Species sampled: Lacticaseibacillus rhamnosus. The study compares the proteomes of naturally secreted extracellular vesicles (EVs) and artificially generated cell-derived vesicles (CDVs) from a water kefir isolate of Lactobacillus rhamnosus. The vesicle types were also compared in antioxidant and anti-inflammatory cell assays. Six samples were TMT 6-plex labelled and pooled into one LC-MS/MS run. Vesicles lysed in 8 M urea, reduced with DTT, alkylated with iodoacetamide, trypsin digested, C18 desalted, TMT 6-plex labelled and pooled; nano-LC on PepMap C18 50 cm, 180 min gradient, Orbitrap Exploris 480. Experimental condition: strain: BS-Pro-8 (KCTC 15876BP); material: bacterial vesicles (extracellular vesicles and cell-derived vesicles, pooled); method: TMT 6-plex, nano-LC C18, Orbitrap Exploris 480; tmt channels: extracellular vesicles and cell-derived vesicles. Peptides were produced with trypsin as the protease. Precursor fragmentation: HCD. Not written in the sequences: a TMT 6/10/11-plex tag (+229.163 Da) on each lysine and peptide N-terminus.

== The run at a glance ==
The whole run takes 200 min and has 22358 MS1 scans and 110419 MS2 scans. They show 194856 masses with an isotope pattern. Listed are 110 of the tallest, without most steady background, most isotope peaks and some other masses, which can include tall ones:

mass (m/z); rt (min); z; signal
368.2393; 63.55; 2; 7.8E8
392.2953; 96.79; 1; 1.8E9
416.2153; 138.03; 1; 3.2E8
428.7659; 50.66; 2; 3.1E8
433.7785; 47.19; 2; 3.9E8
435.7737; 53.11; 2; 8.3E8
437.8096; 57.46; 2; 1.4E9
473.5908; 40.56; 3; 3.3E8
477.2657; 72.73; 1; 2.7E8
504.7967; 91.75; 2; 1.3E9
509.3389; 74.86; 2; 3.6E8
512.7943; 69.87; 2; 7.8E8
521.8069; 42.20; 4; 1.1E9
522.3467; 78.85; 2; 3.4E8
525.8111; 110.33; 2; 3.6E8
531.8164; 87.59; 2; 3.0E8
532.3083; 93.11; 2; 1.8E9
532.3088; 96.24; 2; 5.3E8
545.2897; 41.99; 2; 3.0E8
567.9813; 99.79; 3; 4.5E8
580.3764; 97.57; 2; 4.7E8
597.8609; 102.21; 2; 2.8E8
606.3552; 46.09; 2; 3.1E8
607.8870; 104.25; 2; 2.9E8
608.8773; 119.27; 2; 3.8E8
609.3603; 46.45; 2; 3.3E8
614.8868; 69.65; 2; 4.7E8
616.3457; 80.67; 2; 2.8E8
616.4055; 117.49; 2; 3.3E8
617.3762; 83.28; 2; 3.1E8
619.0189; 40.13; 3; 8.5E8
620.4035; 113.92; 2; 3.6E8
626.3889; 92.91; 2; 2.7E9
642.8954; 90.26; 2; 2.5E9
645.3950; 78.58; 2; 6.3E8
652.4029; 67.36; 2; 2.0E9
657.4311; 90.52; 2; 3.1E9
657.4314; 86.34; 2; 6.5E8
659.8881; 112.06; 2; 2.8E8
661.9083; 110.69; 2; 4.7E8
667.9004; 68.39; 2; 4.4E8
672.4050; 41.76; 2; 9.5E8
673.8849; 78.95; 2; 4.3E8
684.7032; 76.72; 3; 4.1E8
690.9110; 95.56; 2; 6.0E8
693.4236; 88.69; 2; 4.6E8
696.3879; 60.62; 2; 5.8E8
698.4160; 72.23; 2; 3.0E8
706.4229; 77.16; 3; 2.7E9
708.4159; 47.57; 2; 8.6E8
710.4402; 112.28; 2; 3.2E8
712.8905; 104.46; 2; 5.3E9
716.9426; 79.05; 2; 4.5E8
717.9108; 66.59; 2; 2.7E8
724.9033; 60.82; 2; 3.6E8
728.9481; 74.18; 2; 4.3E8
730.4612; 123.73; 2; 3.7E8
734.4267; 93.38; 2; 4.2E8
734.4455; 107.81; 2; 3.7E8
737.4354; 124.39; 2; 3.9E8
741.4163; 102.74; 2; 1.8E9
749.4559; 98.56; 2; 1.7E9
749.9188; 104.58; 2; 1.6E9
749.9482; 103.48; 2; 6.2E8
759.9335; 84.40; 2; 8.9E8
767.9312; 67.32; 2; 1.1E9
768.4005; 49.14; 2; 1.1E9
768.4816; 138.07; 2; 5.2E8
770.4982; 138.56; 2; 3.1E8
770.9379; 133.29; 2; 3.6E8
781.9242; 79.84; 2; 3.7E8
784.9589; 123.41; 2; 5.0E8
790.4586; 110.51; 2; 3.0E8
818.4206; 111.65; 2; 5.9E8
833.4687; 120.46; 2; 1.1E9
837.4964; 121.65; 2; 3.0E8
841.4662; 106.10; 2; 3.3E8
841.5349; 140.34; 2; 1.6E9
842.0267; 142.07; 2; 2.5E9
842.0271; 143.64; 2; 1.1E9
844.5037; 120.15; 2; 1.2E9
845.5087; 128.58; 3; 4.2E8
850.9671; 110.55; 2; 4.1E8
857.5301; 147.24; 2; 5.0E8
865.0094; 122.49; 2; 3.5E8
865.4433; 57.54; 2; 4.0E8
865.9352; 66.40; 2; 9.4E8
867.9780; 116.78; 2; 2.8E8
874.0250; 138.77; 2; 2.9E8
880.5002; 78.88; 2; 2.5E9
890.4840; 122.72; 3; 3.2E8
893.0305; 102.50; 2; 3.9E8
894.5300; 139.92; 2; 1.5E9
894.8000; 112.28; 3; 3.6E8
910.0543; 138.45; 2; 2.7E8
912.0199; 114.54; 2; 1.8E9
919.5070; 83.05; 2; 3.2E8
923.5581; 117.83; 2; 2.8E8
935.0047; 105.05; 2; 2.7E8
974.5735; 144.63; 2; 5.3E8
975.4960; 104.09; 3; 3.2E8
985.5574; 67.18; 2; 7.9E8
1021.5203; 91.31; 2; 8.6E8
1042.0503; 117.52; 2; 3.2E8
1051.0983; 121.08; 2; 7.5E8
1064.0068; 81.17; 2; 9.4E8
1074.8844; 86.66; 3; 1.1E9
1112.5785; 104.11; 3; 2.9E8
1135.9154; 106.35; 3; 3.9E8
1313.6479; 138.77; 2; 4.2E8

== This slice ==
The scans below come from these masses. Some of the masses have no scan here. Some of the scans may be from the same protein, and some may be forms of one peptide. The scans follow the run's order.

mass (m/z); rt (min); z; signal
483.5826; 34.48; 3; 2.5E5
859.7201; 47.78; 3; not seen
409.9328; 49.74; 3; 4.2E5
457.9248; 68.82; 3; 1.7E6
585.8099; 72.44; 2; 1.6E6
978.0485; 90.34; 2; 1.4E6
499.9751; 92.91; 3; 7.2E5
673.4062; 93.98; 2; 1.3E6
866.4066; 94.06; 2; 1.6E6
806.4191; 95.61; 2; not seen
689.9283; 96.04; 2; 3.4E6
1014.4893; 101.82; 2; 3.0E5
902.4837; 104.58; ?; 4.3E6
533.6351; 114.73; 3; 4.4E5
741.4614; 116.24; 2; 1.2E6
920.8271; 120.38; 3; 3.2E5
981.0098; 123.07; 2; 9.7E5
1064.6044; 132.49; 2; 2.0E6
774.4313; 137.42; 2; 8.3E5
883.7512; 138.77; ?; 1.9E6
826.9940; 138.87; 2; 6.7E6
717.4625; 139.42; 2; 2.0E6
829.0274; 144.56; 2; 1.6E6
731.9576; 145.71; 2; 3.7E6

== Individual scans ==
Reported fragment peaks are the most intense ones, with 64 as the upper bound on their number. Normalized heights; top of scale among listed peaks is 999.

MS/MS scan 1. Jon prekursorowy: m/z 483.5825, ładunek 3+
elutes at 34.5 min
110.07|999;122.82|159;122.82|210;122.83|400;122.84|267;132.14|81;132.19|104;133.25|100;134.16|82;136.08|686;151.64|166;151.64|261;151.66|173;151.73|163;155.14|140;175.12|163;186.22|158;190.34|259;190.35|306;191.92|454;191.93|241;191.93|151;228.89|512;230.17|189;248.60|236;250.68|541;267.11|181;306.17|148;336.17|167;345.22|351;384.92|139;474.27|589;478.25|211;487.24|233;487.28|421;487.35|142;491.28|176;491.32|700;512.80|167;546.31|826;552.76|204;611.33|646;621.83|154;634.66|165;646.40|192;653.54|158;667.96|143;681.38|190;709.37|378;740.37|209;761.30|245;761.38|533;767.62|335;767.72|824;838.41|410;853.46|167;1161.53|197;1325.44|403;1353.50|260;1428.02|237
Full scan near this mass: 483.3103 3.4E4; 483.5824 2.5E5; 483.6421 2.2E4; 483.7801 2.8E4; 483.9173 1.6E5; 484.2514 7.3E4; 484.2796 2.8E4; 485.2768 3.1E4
Peak labels:
- y1 +R, 175.12
- y3 +LG, 345.22
- y4 +E, 474.27
- y5 +H, 611.33
- y5^2, 306.17
- y6 +E, 740.37
- b3 +STQ, 546.31
- b4 +Y, 709.37
- b5 +E, 838.41
- b7^2 +HE, 552.76
- a4, 681.38
- H immonium, 110.07
- Y immonium, 136.08
- tag ion, 230.17
Best candidate: STQYEHELGR [99%]

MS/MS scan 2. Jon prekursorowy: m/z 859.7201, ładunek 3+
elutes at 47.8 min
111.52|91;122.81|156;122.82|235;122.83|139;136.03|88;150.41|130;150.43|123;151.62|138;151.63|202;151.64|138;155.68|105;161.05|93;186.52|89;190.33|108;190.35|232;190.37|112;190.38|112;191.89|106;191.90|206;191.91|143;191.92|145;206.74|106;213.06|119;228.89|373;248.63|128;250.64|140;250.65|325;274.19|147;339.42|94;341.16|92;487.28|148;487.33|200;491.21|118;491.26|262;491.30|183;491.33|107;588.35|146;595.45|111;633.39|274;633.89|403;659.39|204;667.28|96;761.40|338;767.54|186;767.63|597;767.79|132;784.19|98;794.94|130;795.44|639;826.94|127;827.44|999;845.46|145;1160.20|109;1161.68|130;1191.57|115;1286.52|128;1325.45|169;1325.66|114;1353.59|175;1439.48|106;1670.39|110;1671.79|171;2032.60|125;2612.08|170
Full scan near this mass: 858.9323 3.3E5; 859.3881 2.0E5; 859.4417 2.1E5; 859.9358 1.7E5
Peak labels:
- y2 +VR, 274.19
- y11, 1286.52
- b4, 588.35
- b5 +A, 659.39
- b7 +AD, 845.46
- b11, 1191.57
- b7-H2O, 827.44
Best candidate: GSTIAADGSSDVAEDDENSHDVR at M+1 [50%]; or GSTIAADGSSDVAEDDEN(deam)SHDVR [5%]
Deamidation and a 13C precursor both add about 1 Da.

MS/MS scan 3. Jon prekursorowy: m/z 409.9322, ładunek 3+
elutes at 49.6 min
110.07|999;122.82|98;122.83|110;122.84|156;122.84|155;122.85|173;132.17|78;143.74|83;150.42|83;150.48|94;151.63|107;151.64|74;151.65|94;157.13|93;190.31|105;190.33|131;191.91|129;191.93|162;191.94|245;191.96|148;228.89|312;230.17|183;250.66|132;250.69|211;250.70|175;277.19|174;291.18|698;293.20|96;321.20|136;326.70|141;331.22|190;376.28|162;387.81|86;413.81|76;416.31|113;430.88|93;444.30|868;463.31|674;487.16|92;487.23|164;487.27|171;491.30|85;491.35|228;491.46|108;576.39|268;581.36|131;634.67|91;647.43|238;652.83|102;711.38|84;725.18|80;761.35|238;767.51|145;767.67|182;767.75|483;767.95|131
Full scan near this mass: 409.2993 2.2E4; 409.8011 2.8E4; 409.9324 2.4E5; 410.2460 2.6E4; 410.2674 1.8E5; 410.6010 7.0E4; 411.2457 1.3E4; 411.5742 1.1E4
Peak labels:
- y1 +K, 376.28
- y2 +S, 463.31
- y3 +L, 576.39
- y4 +A, 647.43
- b1 +T, 331.22
- b2 +I, 444.30
- b3 +H, 581.36
- b3^2, 291.18
- b4^2 +A, 326.70
- a2, 416.31
- H immonium, 110.07
- tag ion, 230.17
Best candidate: TIHALSK [99%]

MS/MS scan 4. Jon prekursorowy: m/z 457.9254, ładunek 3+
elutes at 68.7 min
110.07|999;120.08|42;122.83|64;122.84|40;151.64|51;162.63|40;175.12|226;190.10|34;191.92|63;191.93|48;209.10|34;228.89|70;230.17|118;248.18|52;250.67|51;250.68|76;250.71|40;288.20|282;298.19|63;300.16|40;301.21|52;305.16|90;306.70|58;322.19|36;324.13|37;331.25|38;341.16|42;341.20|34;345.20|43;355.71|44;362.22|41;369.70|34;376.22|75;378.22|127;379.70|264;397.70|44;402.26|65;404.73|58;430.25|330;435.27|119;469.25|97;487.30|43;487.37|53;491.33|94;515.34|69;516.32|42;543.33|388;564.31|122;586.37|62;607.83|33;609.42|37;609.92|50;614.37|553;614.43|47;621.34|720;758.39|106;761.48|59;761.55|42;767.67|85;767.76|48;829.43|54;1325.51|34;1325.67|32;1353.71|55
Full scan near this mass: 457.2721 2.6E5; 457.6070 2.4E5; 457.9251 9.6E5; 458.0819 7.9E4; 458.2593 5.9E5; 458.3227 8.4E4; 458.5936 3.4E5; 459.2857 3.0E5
Peak labels:
- y1 +R, 175.12
- y2 +F, 322.19
- y3 +I, 435.27
- y4 +E, 564.31
- y5 +G, 621.34
- y6 +H, 758.39
- y6^2, 379.70
- y7 +A, 829.43
- b1 +A, 301.21
- b2 +E, 430.25
- b3 +L, 543.33
- b4 +A, 614.37
- b5^2 +H, 376.22
- b6^2 +G, 404.73
- b7^2 +E, 469.25
- y2-NH3, 305.16
- a2, 402.26
- a3, 515.34
- a4, 586.37
- AH internal, 209.10
- GEI internal, 300.16
- HGE internal, 324.13
- H immonium, 110.07
- F immonium, 120.08
- tag ion, 230.17
Best candidate: AELAHGEIFR [99%]

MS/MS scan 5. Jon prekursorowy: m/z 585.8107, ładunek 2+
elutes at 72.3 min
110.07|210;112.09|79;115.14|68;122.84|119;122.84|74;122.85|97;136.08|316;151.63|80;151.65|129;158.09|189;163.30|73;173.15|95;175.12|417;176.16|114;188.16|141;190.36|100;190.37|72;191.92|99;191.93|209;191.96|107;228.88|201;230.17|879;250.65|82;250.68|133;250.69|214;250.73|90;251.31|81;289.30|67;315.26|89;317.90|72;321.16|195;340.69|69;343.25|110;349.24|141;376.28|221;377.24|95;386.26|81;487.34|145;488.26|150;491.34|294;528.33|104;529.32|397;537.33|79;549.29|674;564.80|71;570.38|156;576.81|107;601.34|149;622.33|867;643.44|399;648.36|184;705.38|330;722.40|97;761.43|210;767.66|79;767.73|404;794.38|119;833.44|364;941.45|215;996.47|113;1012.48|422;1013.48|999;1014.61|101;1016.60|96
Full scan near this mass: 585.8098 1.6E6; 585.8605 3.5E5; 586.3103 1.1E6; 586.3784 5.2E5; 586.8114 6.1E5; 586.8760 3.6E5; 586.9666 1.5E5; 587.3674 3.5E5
Peak labels:
- y1 +R, 175.12
- y5, 622.33
- y7 +GD, 794.38
- b1 +F, 377.24
- b3 +GD, 549.29
- b4 +V, 648.36
- b5 +G, 705.38
- b6 +Q, 833.44
- y1-NH3, 158.09
- y2-NH3, 321.16
- a1, 349.24
- parent-H2O^2, 576.81
- R-NH3 immonium, 112.09
- Y immonium, 136.08
- tag ion, 230.17
Best candidate: FGDVGQYR [98%]

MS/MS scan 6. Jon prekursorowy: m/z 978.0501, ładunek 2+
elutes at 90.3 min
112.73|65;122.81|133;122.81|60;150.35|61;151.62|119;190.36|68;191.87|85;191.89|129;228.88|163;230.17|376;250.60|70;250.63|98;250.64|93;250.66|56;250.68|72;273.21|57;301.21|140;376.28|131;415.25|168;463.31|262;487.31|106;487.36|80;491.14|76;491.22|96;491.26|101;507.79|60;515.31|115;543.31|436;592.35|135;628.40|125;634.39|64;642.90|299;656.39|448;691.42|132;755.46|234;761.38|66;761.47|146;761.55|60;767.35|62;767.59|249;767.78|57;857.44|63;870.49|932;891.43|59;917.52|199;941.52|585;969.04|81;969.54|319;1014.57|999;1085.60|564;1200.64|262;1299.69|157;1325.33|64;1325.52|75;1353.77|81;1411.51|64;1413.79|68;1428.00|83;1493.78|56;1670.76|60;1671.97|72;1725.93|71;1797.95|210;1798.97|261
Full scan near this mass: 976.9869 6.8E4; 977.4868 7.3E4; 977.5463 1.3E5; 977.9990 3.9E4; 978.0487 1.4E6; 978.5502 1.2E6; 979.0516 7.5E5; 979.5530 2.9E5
Peak labels:
- y1 +K, 376.28
- y2 +S, 463.31
- y3 +E, 592.35
- y4 +V, 691.42
- y6 +PE, 917.52
- y7 +P, 1014.57
- y7^2, 507.79
- y8 +A, 1085.60
- y9 +D, 1200.64
- y10 +V, 1299.69
- b1 +A, 301.21
- b2 +N, 415.25
- b3 +Q, 543.31
- b4 +L, 656.39
- b5 +V, 755.46
- b6 +D, 870.49
- b7 +A, 941.52
- a1, 273.21
- a3, 515.31
- a4, 628.40
- parent-H2O^2, 969.04
- parent-NH3^2, 969.54
- tag ion, 230.17
Best candidate: ANQLVDAPPEVESK [99%]

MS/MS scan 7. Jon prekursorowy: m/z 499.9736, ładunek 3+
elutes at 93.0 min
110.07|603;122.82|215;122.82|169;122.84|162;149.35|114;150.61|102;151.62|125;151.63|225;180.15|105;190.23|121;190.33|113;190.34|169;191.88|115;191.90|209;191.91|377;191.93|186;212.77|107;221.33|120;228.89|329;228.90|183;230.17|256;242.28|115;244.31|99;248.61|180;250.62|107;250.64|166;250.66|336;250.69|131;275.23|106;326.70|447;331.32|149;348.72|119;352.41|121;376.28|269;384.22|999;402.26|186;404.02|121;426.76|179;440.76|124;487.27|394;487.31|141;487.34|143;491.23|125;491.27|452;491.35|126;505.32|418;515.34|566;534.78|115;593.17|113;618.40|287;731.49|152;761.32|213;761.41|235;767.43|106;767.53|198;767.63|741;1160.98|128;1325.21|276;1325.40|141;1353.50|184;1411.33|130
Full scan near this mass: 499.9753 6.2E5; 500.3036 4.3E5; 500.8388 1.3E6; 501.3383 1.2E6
Peak labels:
- y1 +K, 376.28
- y2 +E, 505.32
- y3 +L, 618.40
- y4 +L, 731.49
- b2 +TA, 402.26
- b3 +I, 515.34
- b4^2 +H, 326.70
- b5 +D, 767.43
- b5^2, 384.22
- b6^2 +L, 440.76
- y2-H2O, 487.31
- a3, 487.34
- H immonium, 110.07
- tag ion, 230.17
Best candidate: TAIHDLLEK [99%]

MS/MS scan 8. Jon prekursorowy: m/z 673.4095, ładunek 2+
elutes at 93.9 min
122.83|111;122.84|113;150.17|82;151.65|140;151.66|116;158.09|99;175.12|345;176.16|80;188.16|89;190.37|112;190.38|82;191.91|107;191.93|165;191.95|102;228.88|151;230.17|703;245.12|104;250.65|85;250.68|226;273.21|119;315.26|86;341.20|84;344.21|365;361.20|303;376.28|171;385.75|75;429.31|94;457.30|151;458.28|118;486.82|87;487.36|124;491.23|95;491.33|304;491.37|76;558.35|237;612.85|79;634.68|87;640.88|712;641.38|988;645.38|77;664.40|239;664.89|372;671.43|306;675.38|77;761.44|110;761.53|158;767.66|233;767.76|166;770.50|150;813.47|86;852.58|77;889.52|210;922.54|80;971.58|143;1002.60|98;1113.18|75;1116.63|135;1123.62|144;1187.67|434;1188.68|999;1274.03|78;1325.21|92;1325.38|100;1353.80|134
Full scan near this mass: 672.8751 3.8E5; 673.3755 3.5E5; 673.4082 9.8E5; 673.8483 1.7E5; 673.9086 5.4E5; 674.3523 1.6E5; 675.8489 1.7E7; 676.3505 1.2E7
Peak labels:
- y1 +R, 175.12
- y6, 675.38
- y8 +TI, 889.52
- y9 +I, 1002.60
- b1 +N, 344.21
- b2 +I, 457.30
- b3 +T, 558.35
- b4 +I, 671.43
- b5 +V, 770.50
- b7 +SN, 971.58
- y1-NH3, 158.09
- y2-NH3, 245.12
- a2, 429.31
- parent-H2O^2, 664.40
- parent-NH3^2, 664.89
- tag ion, 230.17
Best candidate: NITIVSNLSR [90%]

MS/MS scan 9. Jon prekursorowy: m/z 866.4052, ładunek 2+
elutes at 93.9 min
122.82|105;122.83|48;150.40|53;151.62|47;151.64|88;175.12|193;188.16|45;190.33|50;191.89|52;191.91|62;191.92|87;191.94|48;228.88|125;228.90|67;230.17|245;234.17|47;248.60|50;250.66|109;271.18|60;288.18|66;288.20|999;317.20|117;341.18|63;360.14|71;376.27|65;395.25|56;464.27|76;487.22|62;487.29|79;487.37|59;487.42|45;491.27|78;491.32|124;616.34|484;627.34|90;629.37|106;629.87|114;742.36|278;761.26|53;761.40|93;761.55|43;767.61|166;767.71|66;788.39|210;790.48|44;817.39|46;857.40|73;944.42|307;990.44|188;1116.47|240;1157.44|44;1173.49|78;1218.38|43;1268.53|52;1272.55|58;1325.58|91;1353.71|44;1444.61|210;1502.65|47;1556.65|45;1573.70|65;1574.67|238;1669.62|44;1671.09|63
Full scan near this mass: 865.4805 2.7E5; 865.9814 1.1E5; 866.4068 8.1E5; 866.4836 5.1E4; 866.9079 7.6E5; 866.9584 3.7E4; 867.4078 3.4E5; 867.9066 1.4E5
Peak labels:
- y1 +R, 175.12
- y2 +L, 288.20
- y6, 616.34
- y8 +GD, 788.39
- y10 +SD, 990.44
- y12 +YD, 1268.53
- b1 +S, 317.20
- b2 +F, 464.27
- b3 +Y, 627.34
- b4 +D, 742.36
- b6 +SD, 944.42
- b8 +GD, 1116.47
- b9 +G, 1173.49
- b10 +V, 1272.55
- b12 +GD, 1444.61
- y2-NH3, 271.18
- y10-NH3^2, 487.22
- parent-H2O^2, 857.40
- tag ion, 230.17
Best candidate: SFYDSDGDGVGDLR [99%]

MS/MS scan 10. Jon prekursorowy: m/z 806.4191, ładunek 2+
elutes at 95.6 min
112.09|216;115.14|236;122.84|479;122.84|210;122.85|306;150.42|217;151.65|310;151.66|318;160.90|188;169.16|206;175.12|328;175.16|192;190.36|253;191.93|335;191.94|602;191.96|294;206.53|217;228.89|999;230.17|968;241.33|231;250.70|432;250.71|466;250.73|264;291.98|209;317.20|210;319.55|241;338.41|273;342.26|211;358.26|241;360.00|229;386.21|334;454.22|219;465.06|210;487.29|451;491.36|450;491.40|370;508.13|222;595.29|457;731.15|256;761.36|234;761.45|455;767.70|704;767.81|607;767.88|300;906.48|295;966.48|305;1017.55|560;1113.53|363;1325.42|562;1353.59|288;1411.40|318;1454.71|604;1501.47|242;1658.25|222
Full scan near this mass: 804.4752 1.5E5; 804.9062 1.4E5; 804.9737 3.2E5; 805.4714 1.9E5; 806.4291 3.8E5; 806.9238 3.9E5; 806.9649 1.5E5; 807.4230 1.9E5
Peak labels:
- y1 +R, 175.12
- y3 +PN, 386.21
- y9, 1017.55
- b1 +S, 317.20
- b3 +YD, 595.29
- b7, 966.48
- b8 +F, 1113.53
- R-NH3 immonium, 112.09
- tag ion, 230.17
Best candidate: SYDGTVNFIPNR [80%]

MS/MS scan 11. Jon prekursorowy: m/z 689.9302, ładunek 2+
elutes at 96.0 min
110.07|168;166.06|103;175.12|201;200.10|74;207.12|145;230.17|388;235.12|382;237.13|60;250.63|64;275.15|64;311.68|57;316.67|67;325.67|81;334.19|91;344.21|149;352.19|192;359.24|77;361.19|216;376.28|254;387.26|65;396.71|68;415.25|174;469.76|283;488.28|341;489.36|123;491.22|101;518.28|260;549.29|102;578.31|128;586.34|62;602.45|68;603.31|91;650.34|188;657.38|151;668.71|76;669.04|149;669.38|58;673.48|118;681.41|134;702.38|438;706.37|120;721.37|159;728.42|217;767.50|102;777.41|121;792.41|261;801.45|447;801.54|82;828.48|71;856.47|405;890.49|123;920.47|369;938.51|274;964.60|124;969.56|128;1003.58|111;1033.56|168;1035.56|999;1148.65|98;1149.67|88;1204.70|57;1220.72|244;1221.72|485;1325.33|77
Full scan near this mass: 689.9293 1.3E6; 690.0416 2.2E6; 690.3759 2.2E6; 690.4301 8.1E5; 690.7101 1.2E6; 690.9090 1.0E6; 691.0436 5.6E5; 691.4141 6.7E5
Peak labels:
- y1 +K, 376.28
- y2 +L, 489.36
- y3 +L, 602.45
- y4 +A, 673.48
- y5 +Q, 801.54
- y6 +Y, 964.60
- b1 +N, 344.21
- b2 +A, 415.25
- b3 +Y, 578.31
- b4 +Q, 706.37
- b5 +A, 777.41
- b6 +L, 890.49
- b7 +L, 1003.58
- a2, 387.26
- parent-NH3^2, 681.41
- tag ion, 230.17
Best candidate: NAYQALLK [99%]
Probably co-isolated: TAM(ox)TAAQLPHVVDEAIR (3+, m/z 690.04): y1 175.12, y3 359.24, y4 488.28, b3 549.29, y5 603.31, b4 650.34, y6 702.38, b5 721.37, b6 792.41, y7 801.45, b7 920.47, y8 938.51, b8 1033.56, y9 1035.56, y10 1148.65

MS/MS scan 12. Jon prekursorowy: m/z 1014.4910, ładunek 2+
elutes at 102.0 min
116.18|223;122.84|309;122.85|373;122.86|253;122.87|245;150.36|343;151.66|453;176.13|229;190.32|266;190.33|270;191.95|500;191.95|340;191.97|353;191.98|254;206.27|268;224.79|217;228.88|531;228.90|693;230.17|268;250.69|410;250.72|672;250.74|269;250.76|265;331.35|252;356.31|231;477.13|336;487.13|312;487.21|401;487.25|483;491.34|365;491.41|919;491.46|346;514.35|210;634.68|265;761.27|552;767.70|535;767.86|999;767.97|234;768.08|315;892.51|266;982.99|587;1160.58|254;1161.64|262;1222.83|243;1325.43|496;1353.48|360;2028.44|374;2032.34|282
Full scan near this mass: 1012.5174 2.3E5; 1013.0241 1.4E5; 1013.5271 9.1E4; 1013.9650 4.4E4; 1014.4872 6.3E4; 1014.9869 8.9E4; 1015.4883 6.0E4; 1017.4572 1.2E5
Peak labels: no ion series assigned
Best candidate: no reliable match

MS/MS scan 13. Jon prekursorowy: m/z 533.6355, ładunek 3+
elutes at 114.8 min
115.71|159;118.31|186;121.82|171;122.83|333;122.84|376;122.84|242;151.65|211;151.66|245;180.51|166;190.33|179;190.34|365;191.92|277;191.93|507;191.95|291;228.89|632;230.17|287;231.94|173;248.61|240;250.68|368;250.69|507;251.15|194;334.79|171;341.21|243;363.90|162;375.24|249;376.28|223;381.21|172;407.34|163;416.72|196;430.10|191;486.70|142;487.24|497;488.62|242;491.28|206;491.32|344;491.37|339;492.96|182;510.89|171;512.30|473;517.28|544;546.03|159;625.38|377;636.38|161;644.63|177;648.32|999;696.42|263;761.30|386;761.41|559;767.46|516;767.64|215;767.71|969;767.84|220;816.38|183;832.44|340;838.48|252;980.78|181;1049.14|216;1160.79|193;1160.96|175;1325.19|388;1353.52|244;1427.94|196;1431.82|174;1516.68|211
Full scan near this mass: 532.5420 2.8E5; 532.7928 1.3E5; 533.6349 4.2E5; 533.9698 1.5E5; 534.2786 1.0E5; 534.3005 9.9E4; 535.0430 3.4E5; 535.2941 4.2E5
Peak labels:
- y3 +LSR, 375.24
- y4 +H, 512.30
- y5 +I, 625.38
- y6 +A, 696.42
- y7 +A, 767.46
- y8 +A, 838.48
- b3 +SAE, 517.28
- b4 +M, 648.32
- b5 +L, 761.41
- b6 +A, 832.44
- tag ion, 230.17
Best candidate: SAEMLAAAIHLSR [99%]

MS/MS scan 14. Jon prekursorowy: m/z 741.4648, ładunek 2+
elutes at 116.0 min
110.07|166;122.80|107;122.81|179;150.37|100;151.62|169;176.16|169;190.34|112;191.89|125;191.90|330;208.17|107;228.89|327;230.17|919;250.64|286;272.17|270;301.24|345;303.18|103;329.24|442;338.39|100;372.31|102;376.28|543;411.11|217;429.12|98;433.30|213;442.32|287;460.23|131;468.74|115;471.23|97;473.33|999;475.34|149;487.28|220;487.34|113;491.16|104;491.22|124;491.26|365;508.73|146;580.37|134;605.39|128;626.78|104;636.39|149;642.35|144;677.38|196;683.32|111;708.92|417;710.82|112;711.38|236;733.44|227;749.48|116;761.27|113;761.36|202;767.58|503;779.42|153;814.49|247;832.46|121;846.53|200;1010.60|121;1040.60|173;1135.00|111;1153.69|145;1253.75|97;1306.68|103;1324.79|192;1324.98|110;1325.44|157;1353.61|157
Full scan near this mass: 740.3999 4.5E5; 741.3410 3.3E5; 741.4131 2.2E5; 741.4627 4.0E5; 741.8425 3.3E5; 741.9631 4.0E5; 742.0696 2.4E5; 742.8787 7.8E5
Peak labels:
- y1 +K, 376.28
- y2 +P, 473.33
- y3 +Y, 636.39
- y4 +L, 749.48
- y6 +YQ, 1040.60
- y7 +I, 1153.69
- b1 +V, 329.24
- b2 +I, 442.32
- b3 +Y, 605.39
- b4 +Q, 733.44
- b5 +L, 846.53
- a1, 301.24
- tag ion, 230.17
Best candidate: VIYQLYPK [99%]

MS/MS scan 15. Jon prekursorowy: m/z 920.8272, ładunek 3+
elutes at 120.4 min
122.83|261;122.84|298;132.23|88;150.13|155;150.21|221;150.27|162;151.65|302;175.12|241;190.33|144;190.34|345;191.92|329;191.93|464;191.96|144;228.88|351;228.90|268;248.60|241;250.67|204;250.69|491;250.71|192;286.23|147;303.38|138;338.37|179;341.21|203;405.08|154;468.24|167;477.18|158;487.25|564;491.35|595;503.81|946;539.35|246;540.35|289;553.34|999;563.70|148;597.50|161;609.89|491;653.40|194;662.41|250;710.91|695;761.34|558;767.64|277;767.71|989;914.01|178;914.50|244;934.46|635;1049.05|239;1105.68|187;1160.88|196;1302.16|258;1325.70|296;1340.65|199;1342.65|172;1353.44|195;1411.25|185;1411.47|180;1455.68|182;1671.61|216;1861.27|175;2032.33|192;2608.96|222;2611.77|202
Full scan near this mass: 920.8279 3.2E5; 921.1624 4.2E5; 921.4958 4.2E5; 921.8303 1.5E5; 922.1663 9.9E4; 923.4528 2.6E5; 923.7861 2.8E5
Peak labels:
- y1 +R, 175.12
- y8, 934.46
- y12, 1340.65
- y13 +D, 1455.68
- b4^2, 503.81
- b5 +V, 1105.68
- b5^2, 553.34
- b6^2 +I, 609.89
- b7^2 +S, 653.40
- b8^2 +D, 710.91
- b12^2, 914.01
Best candidate: KQYQVISDGSYVPFGTEIDR [90%]

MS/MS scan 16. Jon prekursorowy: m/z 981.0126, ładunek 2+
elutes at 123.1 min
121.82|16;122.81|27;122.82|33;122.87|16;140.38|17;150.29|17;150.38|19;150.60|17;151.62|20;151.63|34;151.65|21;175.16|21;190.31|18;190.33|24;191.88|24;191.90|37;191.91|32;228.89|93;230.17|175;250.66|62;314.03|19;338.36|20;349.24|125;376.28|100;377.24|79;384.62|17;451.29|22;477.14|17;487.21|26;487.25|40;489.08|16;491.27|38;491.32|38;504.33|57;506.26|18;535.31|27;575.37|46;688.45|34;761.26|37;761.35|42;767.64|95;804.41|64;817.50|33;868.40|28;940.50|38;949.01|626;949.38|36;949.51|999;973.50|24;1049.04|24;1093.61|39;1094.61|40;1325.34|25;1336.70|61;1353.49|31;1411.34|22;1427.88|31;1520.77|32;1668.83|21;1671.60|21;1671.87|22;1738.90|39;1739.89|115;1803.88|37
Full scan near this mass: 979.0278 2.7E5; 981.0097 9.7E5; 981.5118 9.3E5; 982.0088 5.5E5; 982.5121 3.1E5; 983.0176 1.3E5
Peak labels:
- y1 +K, 376.28
- y2 +Q, 504.33
- y3 +A, 575.37
- y4 +L, 688.45
- y5 +E, 817.50
- y7 +FE, 1093.61
- b1 +F, 377.24
- b3 +GT, 535.31
- b6 +M(ox)AD, 868.40
- y12-CH4SO, 1520.77
- b6-CH4SO, 804.41
- a1, 349.24
- parent-CH4SO^2, 949.01
- tag ion, 230.17
- parent-CH4SO^2 iso1, 949.51
- y7 iso1, 1094.61
Best candidate: FGTM(ox)ADFEELAQK [90%]

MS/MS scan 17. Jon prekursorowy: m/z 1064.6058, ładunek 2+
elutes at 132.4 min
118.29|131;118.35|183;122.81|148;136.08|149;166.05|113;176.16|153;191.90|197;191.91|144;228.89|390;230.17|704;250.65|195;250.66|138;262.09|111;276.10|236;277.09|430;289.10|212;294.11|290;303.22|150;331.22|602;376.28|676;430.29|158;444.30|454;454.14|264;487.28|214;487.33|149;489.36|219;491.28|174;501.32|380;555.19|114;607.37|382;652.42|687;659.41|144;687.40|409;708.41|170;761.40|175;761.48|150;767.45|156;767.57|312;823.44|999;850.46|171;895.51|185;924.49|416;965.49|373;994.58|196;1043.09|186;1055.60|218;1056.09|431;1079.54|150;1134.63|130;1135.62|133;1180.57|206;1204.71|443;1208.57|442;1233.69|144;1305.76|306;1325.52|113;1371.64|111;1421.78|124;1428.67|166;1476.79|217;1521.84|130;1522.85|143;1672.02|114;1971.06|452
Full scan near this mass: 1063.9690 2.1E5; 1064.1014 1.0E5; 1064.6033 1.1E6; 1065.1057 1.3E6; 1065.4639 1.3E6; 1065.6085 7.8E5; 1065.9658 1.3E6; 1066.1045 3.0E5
Peak labels:
- y1 +K, 376.28
- y2 +I, 489.36
- y3 +Y, 652.42
- y4 +D, 767.45
- y5 +Q, 895.51
- y6 +V, 994.58
- y8 +PI, 1204.71
- y9 +T, 1305.76
- y11 +TD, 1521.84
- b1 +T, 331.22
- b2 +L, 444.30
- b3 +Y, 607.37
- b4 +T, 708.41
- b5 +D, 823.44
- b6 +T, 924.49
- b8 +PI, 1134.63
- b9 +V, 1233.69
- b11 +QD, 1476.79
- a1, 303.22
- parent-H2O^2, 1055.60
- parent-NH3^2, 1056.09
- Y immonium, 136.08
- tag ion, 230.17
- b8 iso1, 1135.62
- y11 iso1, 1522.85
Best candidate: TLYTDTPIVQDYIK [60%]; or TLYTDTPIVQDYLK [40%]
Mass alone cannot separate the I and L versions.

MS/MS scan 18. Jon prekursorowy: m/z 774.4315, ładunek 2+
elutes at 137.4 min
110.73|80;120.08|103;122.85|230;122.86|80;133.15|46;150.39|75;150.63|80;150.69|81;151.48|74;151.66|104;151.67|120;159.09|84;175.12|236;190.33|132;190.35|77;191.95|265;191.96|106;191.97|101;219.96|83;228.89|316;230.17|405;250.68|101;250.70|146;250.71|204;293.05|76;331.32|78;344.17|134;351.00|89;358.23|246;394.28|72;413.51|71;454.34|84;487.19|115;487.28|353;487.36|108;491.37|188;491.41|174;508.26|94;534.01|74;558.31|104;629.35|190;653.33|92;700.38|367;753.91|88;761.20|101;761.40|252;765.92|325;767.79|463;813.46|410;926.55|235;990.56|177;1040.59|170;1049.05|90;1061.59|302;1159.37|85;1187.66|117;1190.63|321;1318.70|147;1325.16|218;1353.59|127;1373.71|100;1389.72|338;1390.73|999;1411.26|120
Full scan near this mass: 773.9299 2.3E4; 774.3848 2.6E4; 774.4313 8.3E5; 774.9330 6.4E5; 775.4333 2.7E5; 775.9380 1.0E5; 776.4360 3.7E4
Peak labels:
- y1 +R, 175.12
- y3 +FW, 508.26
- y8, 990.56
- y9 +A, 1061.59
- y10 +E, 1190.63
- b1 +Q, 358.23
- b2 +E, 487.28
- b3 +A, 558.31
- b4 +A, 629.35
- b5 +A, 700.38
- b6 +I, 813.46
- b7 +I, 926.55
- b8 +N, 1040.59
- b9 +F, 1187.66
- y2-NH3, 344.17
- parent-NH3^2, 765.92
- F immonium, 120.08
- W immonium, 159.09
- tag ion, 230.17
Best candidate: QEAAAIINFWR [99%]

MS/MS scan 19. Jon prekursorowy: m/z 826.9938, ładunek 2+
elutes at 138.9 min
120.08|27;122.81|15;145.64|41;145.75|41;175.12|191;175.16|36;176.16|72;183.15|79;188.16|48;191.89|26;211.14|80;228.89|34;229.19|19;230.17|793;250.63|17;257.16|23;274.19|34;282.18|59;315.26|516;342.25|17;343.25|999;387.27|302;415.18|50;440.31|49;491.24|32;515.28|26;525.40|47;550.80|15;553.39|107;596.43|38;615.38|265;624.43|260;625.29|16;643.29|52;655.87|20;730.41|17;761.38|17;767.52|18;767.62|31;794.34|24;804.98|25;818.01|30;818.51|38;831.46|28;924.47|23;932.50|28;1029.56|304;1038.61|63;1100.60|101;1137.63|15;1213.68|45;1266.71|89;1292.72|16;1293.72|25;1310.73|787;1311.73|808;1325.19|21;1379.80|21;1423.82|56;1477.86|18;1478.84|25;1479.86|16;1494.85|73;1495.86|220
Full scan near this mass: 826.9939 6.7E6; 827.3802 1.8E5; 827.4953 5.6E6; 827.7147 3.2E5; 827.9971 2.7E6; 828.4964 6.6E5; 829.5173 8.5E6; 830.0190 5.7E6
Peak labels:
- y1 +R, 175.12
- y2 +V, 274.19
- y3 +L, 387.27
- y5 +LD, 615.38
- y6 +D, 730.41
- y7 +T, 831.46
- y8 +T, 932.50
- y9 +P, 1029.56
- y9^2, 515.28
- y10 +A, 1100.60
- y10^2, 550.80
- y11 +L, 1213.68
- y12 +P, 1310.73
- y12^2, 655.87
- b1 +L, 343.25
- b2 +P, 440.31
- b3 +L, 553.39
- b4 +A, 624.43
- b8, 1038.61
- b10 +LD, 1266.71
- b11 +L, 1379.80
- y2-NH3, 257.16
- y12-H2O, 1292.72
- a1, 315.26
- a3, 525.40
- a4, 596.43
- PL-CO internal, 183.15
- PL internal, 211.14
- PLA internal, 282.18
- PTTD internal, 415.18
- PTTDLD internal, 643.29
- tag ion, 230.17
- y12-H2O iso1, 1293.72
- y12 iso1, 1311.73
Best candidate: LPLAPTTDLDLVR [99%]

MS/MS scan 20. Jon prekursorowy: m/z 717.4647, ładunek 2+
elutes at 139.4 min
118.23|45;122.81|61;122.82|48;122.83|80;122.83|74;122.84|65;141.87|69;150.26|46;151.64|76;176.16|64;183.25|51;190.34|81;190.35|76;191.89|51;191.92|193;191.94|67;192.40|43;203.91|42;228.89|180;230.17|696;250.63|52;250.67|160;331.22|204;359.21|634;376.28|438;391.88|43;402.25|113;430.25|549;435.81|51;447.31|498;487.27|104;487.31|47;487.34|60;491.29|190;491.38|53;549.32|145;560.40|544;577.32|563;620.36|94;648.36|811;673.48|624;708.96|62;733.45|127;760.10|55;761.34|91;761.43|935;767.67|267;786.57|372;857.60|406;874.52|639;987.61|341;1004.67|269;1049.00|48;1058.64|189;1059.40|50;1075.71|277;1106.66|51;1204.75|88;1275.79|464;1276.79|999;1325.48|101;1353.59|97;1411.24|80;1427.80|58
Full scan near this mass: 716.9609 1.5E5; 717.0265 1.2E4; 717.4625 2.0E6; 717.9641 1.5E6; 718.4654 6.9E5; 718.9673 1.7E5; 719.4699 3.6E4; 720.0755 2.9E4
Peak labels:
- y1 +K, 376.28
- y2 +A, 447.31
- y3 +L, 560.40
- y4 +I, 673.48
- y5 +I, 786.57
- y6 +A, 857.60
- y7 +F, 1004.67
- y8 +A, 1075.71
- b1 +E, 359.21
- b2 +A, 430.25
- b3 +F, 577.32
- b4 +A, 648.36
- b5 +I, 761.43
- b6 +I, 874.52
- b7 +L, 987.61
- b8 +A, 1058.64
- a1, 331.22
- a2, 402.25
- a3, 549.32
- a4, 620.36
- a5, 733.45
- tag ion, 230.17
Best candidate: EAFAIILAK [99%]

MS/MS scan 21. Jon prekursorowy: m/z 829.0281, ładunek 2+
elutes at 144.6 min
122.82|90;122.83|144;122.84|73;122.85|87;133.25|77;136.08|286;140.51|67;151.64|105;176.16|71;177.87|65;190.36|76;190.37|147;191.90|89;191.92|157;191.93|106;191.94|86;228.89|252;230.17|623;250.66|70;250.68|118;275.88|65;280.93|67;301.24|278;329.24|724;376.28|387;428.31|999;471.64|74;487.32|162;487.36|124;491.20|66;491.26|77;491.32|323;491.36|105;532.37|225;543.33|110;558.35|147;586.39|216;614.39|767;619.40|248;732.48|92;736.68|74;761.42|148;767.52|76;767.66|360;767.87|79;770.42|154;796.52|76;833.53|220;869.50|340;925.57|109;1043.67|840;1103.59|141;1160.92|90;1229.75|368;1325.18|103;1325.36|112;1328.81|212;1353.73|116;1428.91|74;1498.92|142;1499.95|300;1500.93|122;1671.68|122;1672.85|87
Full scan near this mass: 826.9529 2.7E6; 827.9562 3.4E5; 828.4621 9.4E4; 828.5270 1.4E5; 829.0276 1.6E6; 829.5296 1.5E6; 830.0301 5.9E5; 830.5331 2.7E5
Peak labels:
- y1 +K, 376.28
- y3 +GV, 532.37
- y4 +S, 619.40
- y5 +I, 732.48
- y6 +T, 833.53
- y8 +PL, 1043.67
- y9 +W, 1229.75
- y10 +V, 1328.81
- b1 +V, 329.24
- b2 +V, 428.31
- b3 +W, 614.39
- b6 +PLT, 925.57
- a1, 301.24
- a3, 586.39
- tag ion, 230.17
Best candidate: VVWPLTISGVK [99%]

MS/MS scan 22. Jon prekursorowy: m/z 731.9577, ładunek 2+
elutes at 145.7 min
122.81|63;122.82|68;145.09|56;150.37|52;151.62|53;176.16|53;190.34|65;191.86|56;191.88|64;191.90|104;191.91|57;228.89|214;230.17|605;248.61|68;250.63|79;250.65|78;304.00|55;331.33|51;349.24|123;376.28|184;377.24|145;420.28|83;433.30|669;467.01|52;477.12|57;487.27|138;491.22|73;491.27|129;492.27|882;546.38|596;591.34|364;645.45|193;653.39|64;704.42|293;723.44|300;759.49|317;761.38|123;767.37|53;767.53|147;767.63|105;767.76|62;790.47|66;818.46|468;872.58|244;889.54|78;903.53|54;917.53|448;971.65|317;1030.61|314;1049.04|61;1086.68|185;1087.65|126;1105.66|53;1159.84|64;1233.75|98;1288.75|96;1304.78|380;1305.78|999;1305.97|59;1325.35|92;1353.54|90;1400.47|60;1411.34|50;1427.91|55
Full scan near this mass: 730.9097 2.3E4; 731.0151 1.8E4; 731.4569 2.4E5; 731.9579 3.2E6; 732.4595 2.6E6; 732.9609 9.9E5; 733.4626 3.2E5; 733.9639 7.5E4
Peak labels:
- y1 +K, 376.28
- y2 +G, 433.30
- y3 +I, 546.38
- y4 +V, 645.45
- y5 +N, 759.49
- y6 +L, 872.58
- y7 +V, 971.65
- y8 +D, 1086.68
- b1 +F, 377.24
- b2 +D, 492.27
- b3 +V, 591.34
- b4 +L, 704.42
- b5 +N, 818.46
- b6 +V, 917.53
- b7 +I, 1030.61
- a1, 349.24
- a5, 790.47
- a6, 889.54
- parent-NH3^2, 723.44
- tag ion, 230.17
Best candidate: FDVLNVIGK [99%]

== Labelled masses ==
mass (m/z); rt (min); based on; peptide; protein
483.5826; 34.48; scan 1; STQYEHELGR; Sodium:proton antiporter (A0AAP8J210)
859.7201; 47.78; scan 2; GSTIAADGSSDVAEDDENSHDVR at M+1 (only a guess); Sodium:proton antiporter (A0AAP8J210), if the peptide is right
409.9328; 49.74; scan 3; TIHALSK; ykuT
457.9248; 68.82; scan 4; AELAHGEIFR; treC
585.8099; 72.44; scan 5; FGDVGQYR; treC
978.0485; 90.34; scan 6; ANQLVDAPPEVESK; treC
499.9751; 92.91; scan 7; TAIHDLLEK; Sodium:proton antiporter (A0AAP8J210)
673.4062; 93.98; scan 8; NITIVSNLSR; ykuT
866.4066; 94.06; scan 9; SFYDSDGDGVGDLR; treC
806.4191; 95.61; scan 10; SYDGTVNFIPNR (uncertain); ykuT, if the peptide is right
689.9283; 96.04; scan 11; NAYQALLK; treC
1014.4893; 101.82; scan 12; unassigned; -
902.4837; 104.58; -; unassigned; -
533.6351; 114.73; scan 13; SAEMLAAAIHLSR; treC
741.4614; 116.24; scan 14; VIYQLYPK; treC
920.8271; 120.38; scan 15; KQYQVISDGSYVPFGTEIDR; treC
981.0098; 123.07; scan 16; FGTM(ox)ADFEELAQK; treC
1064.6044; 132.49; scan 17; TLYTDTPIVQDYIK (I or L uncertain); treC
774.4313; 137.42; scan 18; QEAAAIINFWR; treC
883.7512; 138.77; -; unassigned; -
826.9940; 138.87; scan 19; LPLAPTTDLDLVR; ykuT
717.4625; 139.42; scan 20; EAFAIILAK; treC
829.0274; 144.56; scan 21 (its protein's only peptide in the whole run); VVWPLTISGVK; ABC transporter permease (A0A0E3CQ18) (rests on one peptide)
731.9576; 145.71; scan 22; FDVLNVIGK; treC

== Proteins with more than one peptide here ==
- Scans 1 and 7: 2 peptides of Sodium:proton antiporter (CYJ91_04375, A0AAP8J210). These scans cover residues 646-655 and 666-674 of its 704 residues. Scan 2 may belong here too.
- Scans 3, 8 and 19: 3 peptides of Putative MscS family protein YkuT (ykuT, A0A6N2XXQ9). These scans cover residues 79-85, 184-193 and 202-214 of its 294 residues. Scan 10 may belong here too.
- Scans 4, 5, 6, 9, 11, 13, 14, 15, 16, 17, 18, 20 and 22: 13 peptides of Alpha,alpha-phosphotrehalase (treC, A0A7Y7QFP7). These scans cover residues 7-28, 72-84, 176-186, 195-231, 332-339, 342-354, 385-392, 399-407, 445-454 and 464-483 of its 551 residues.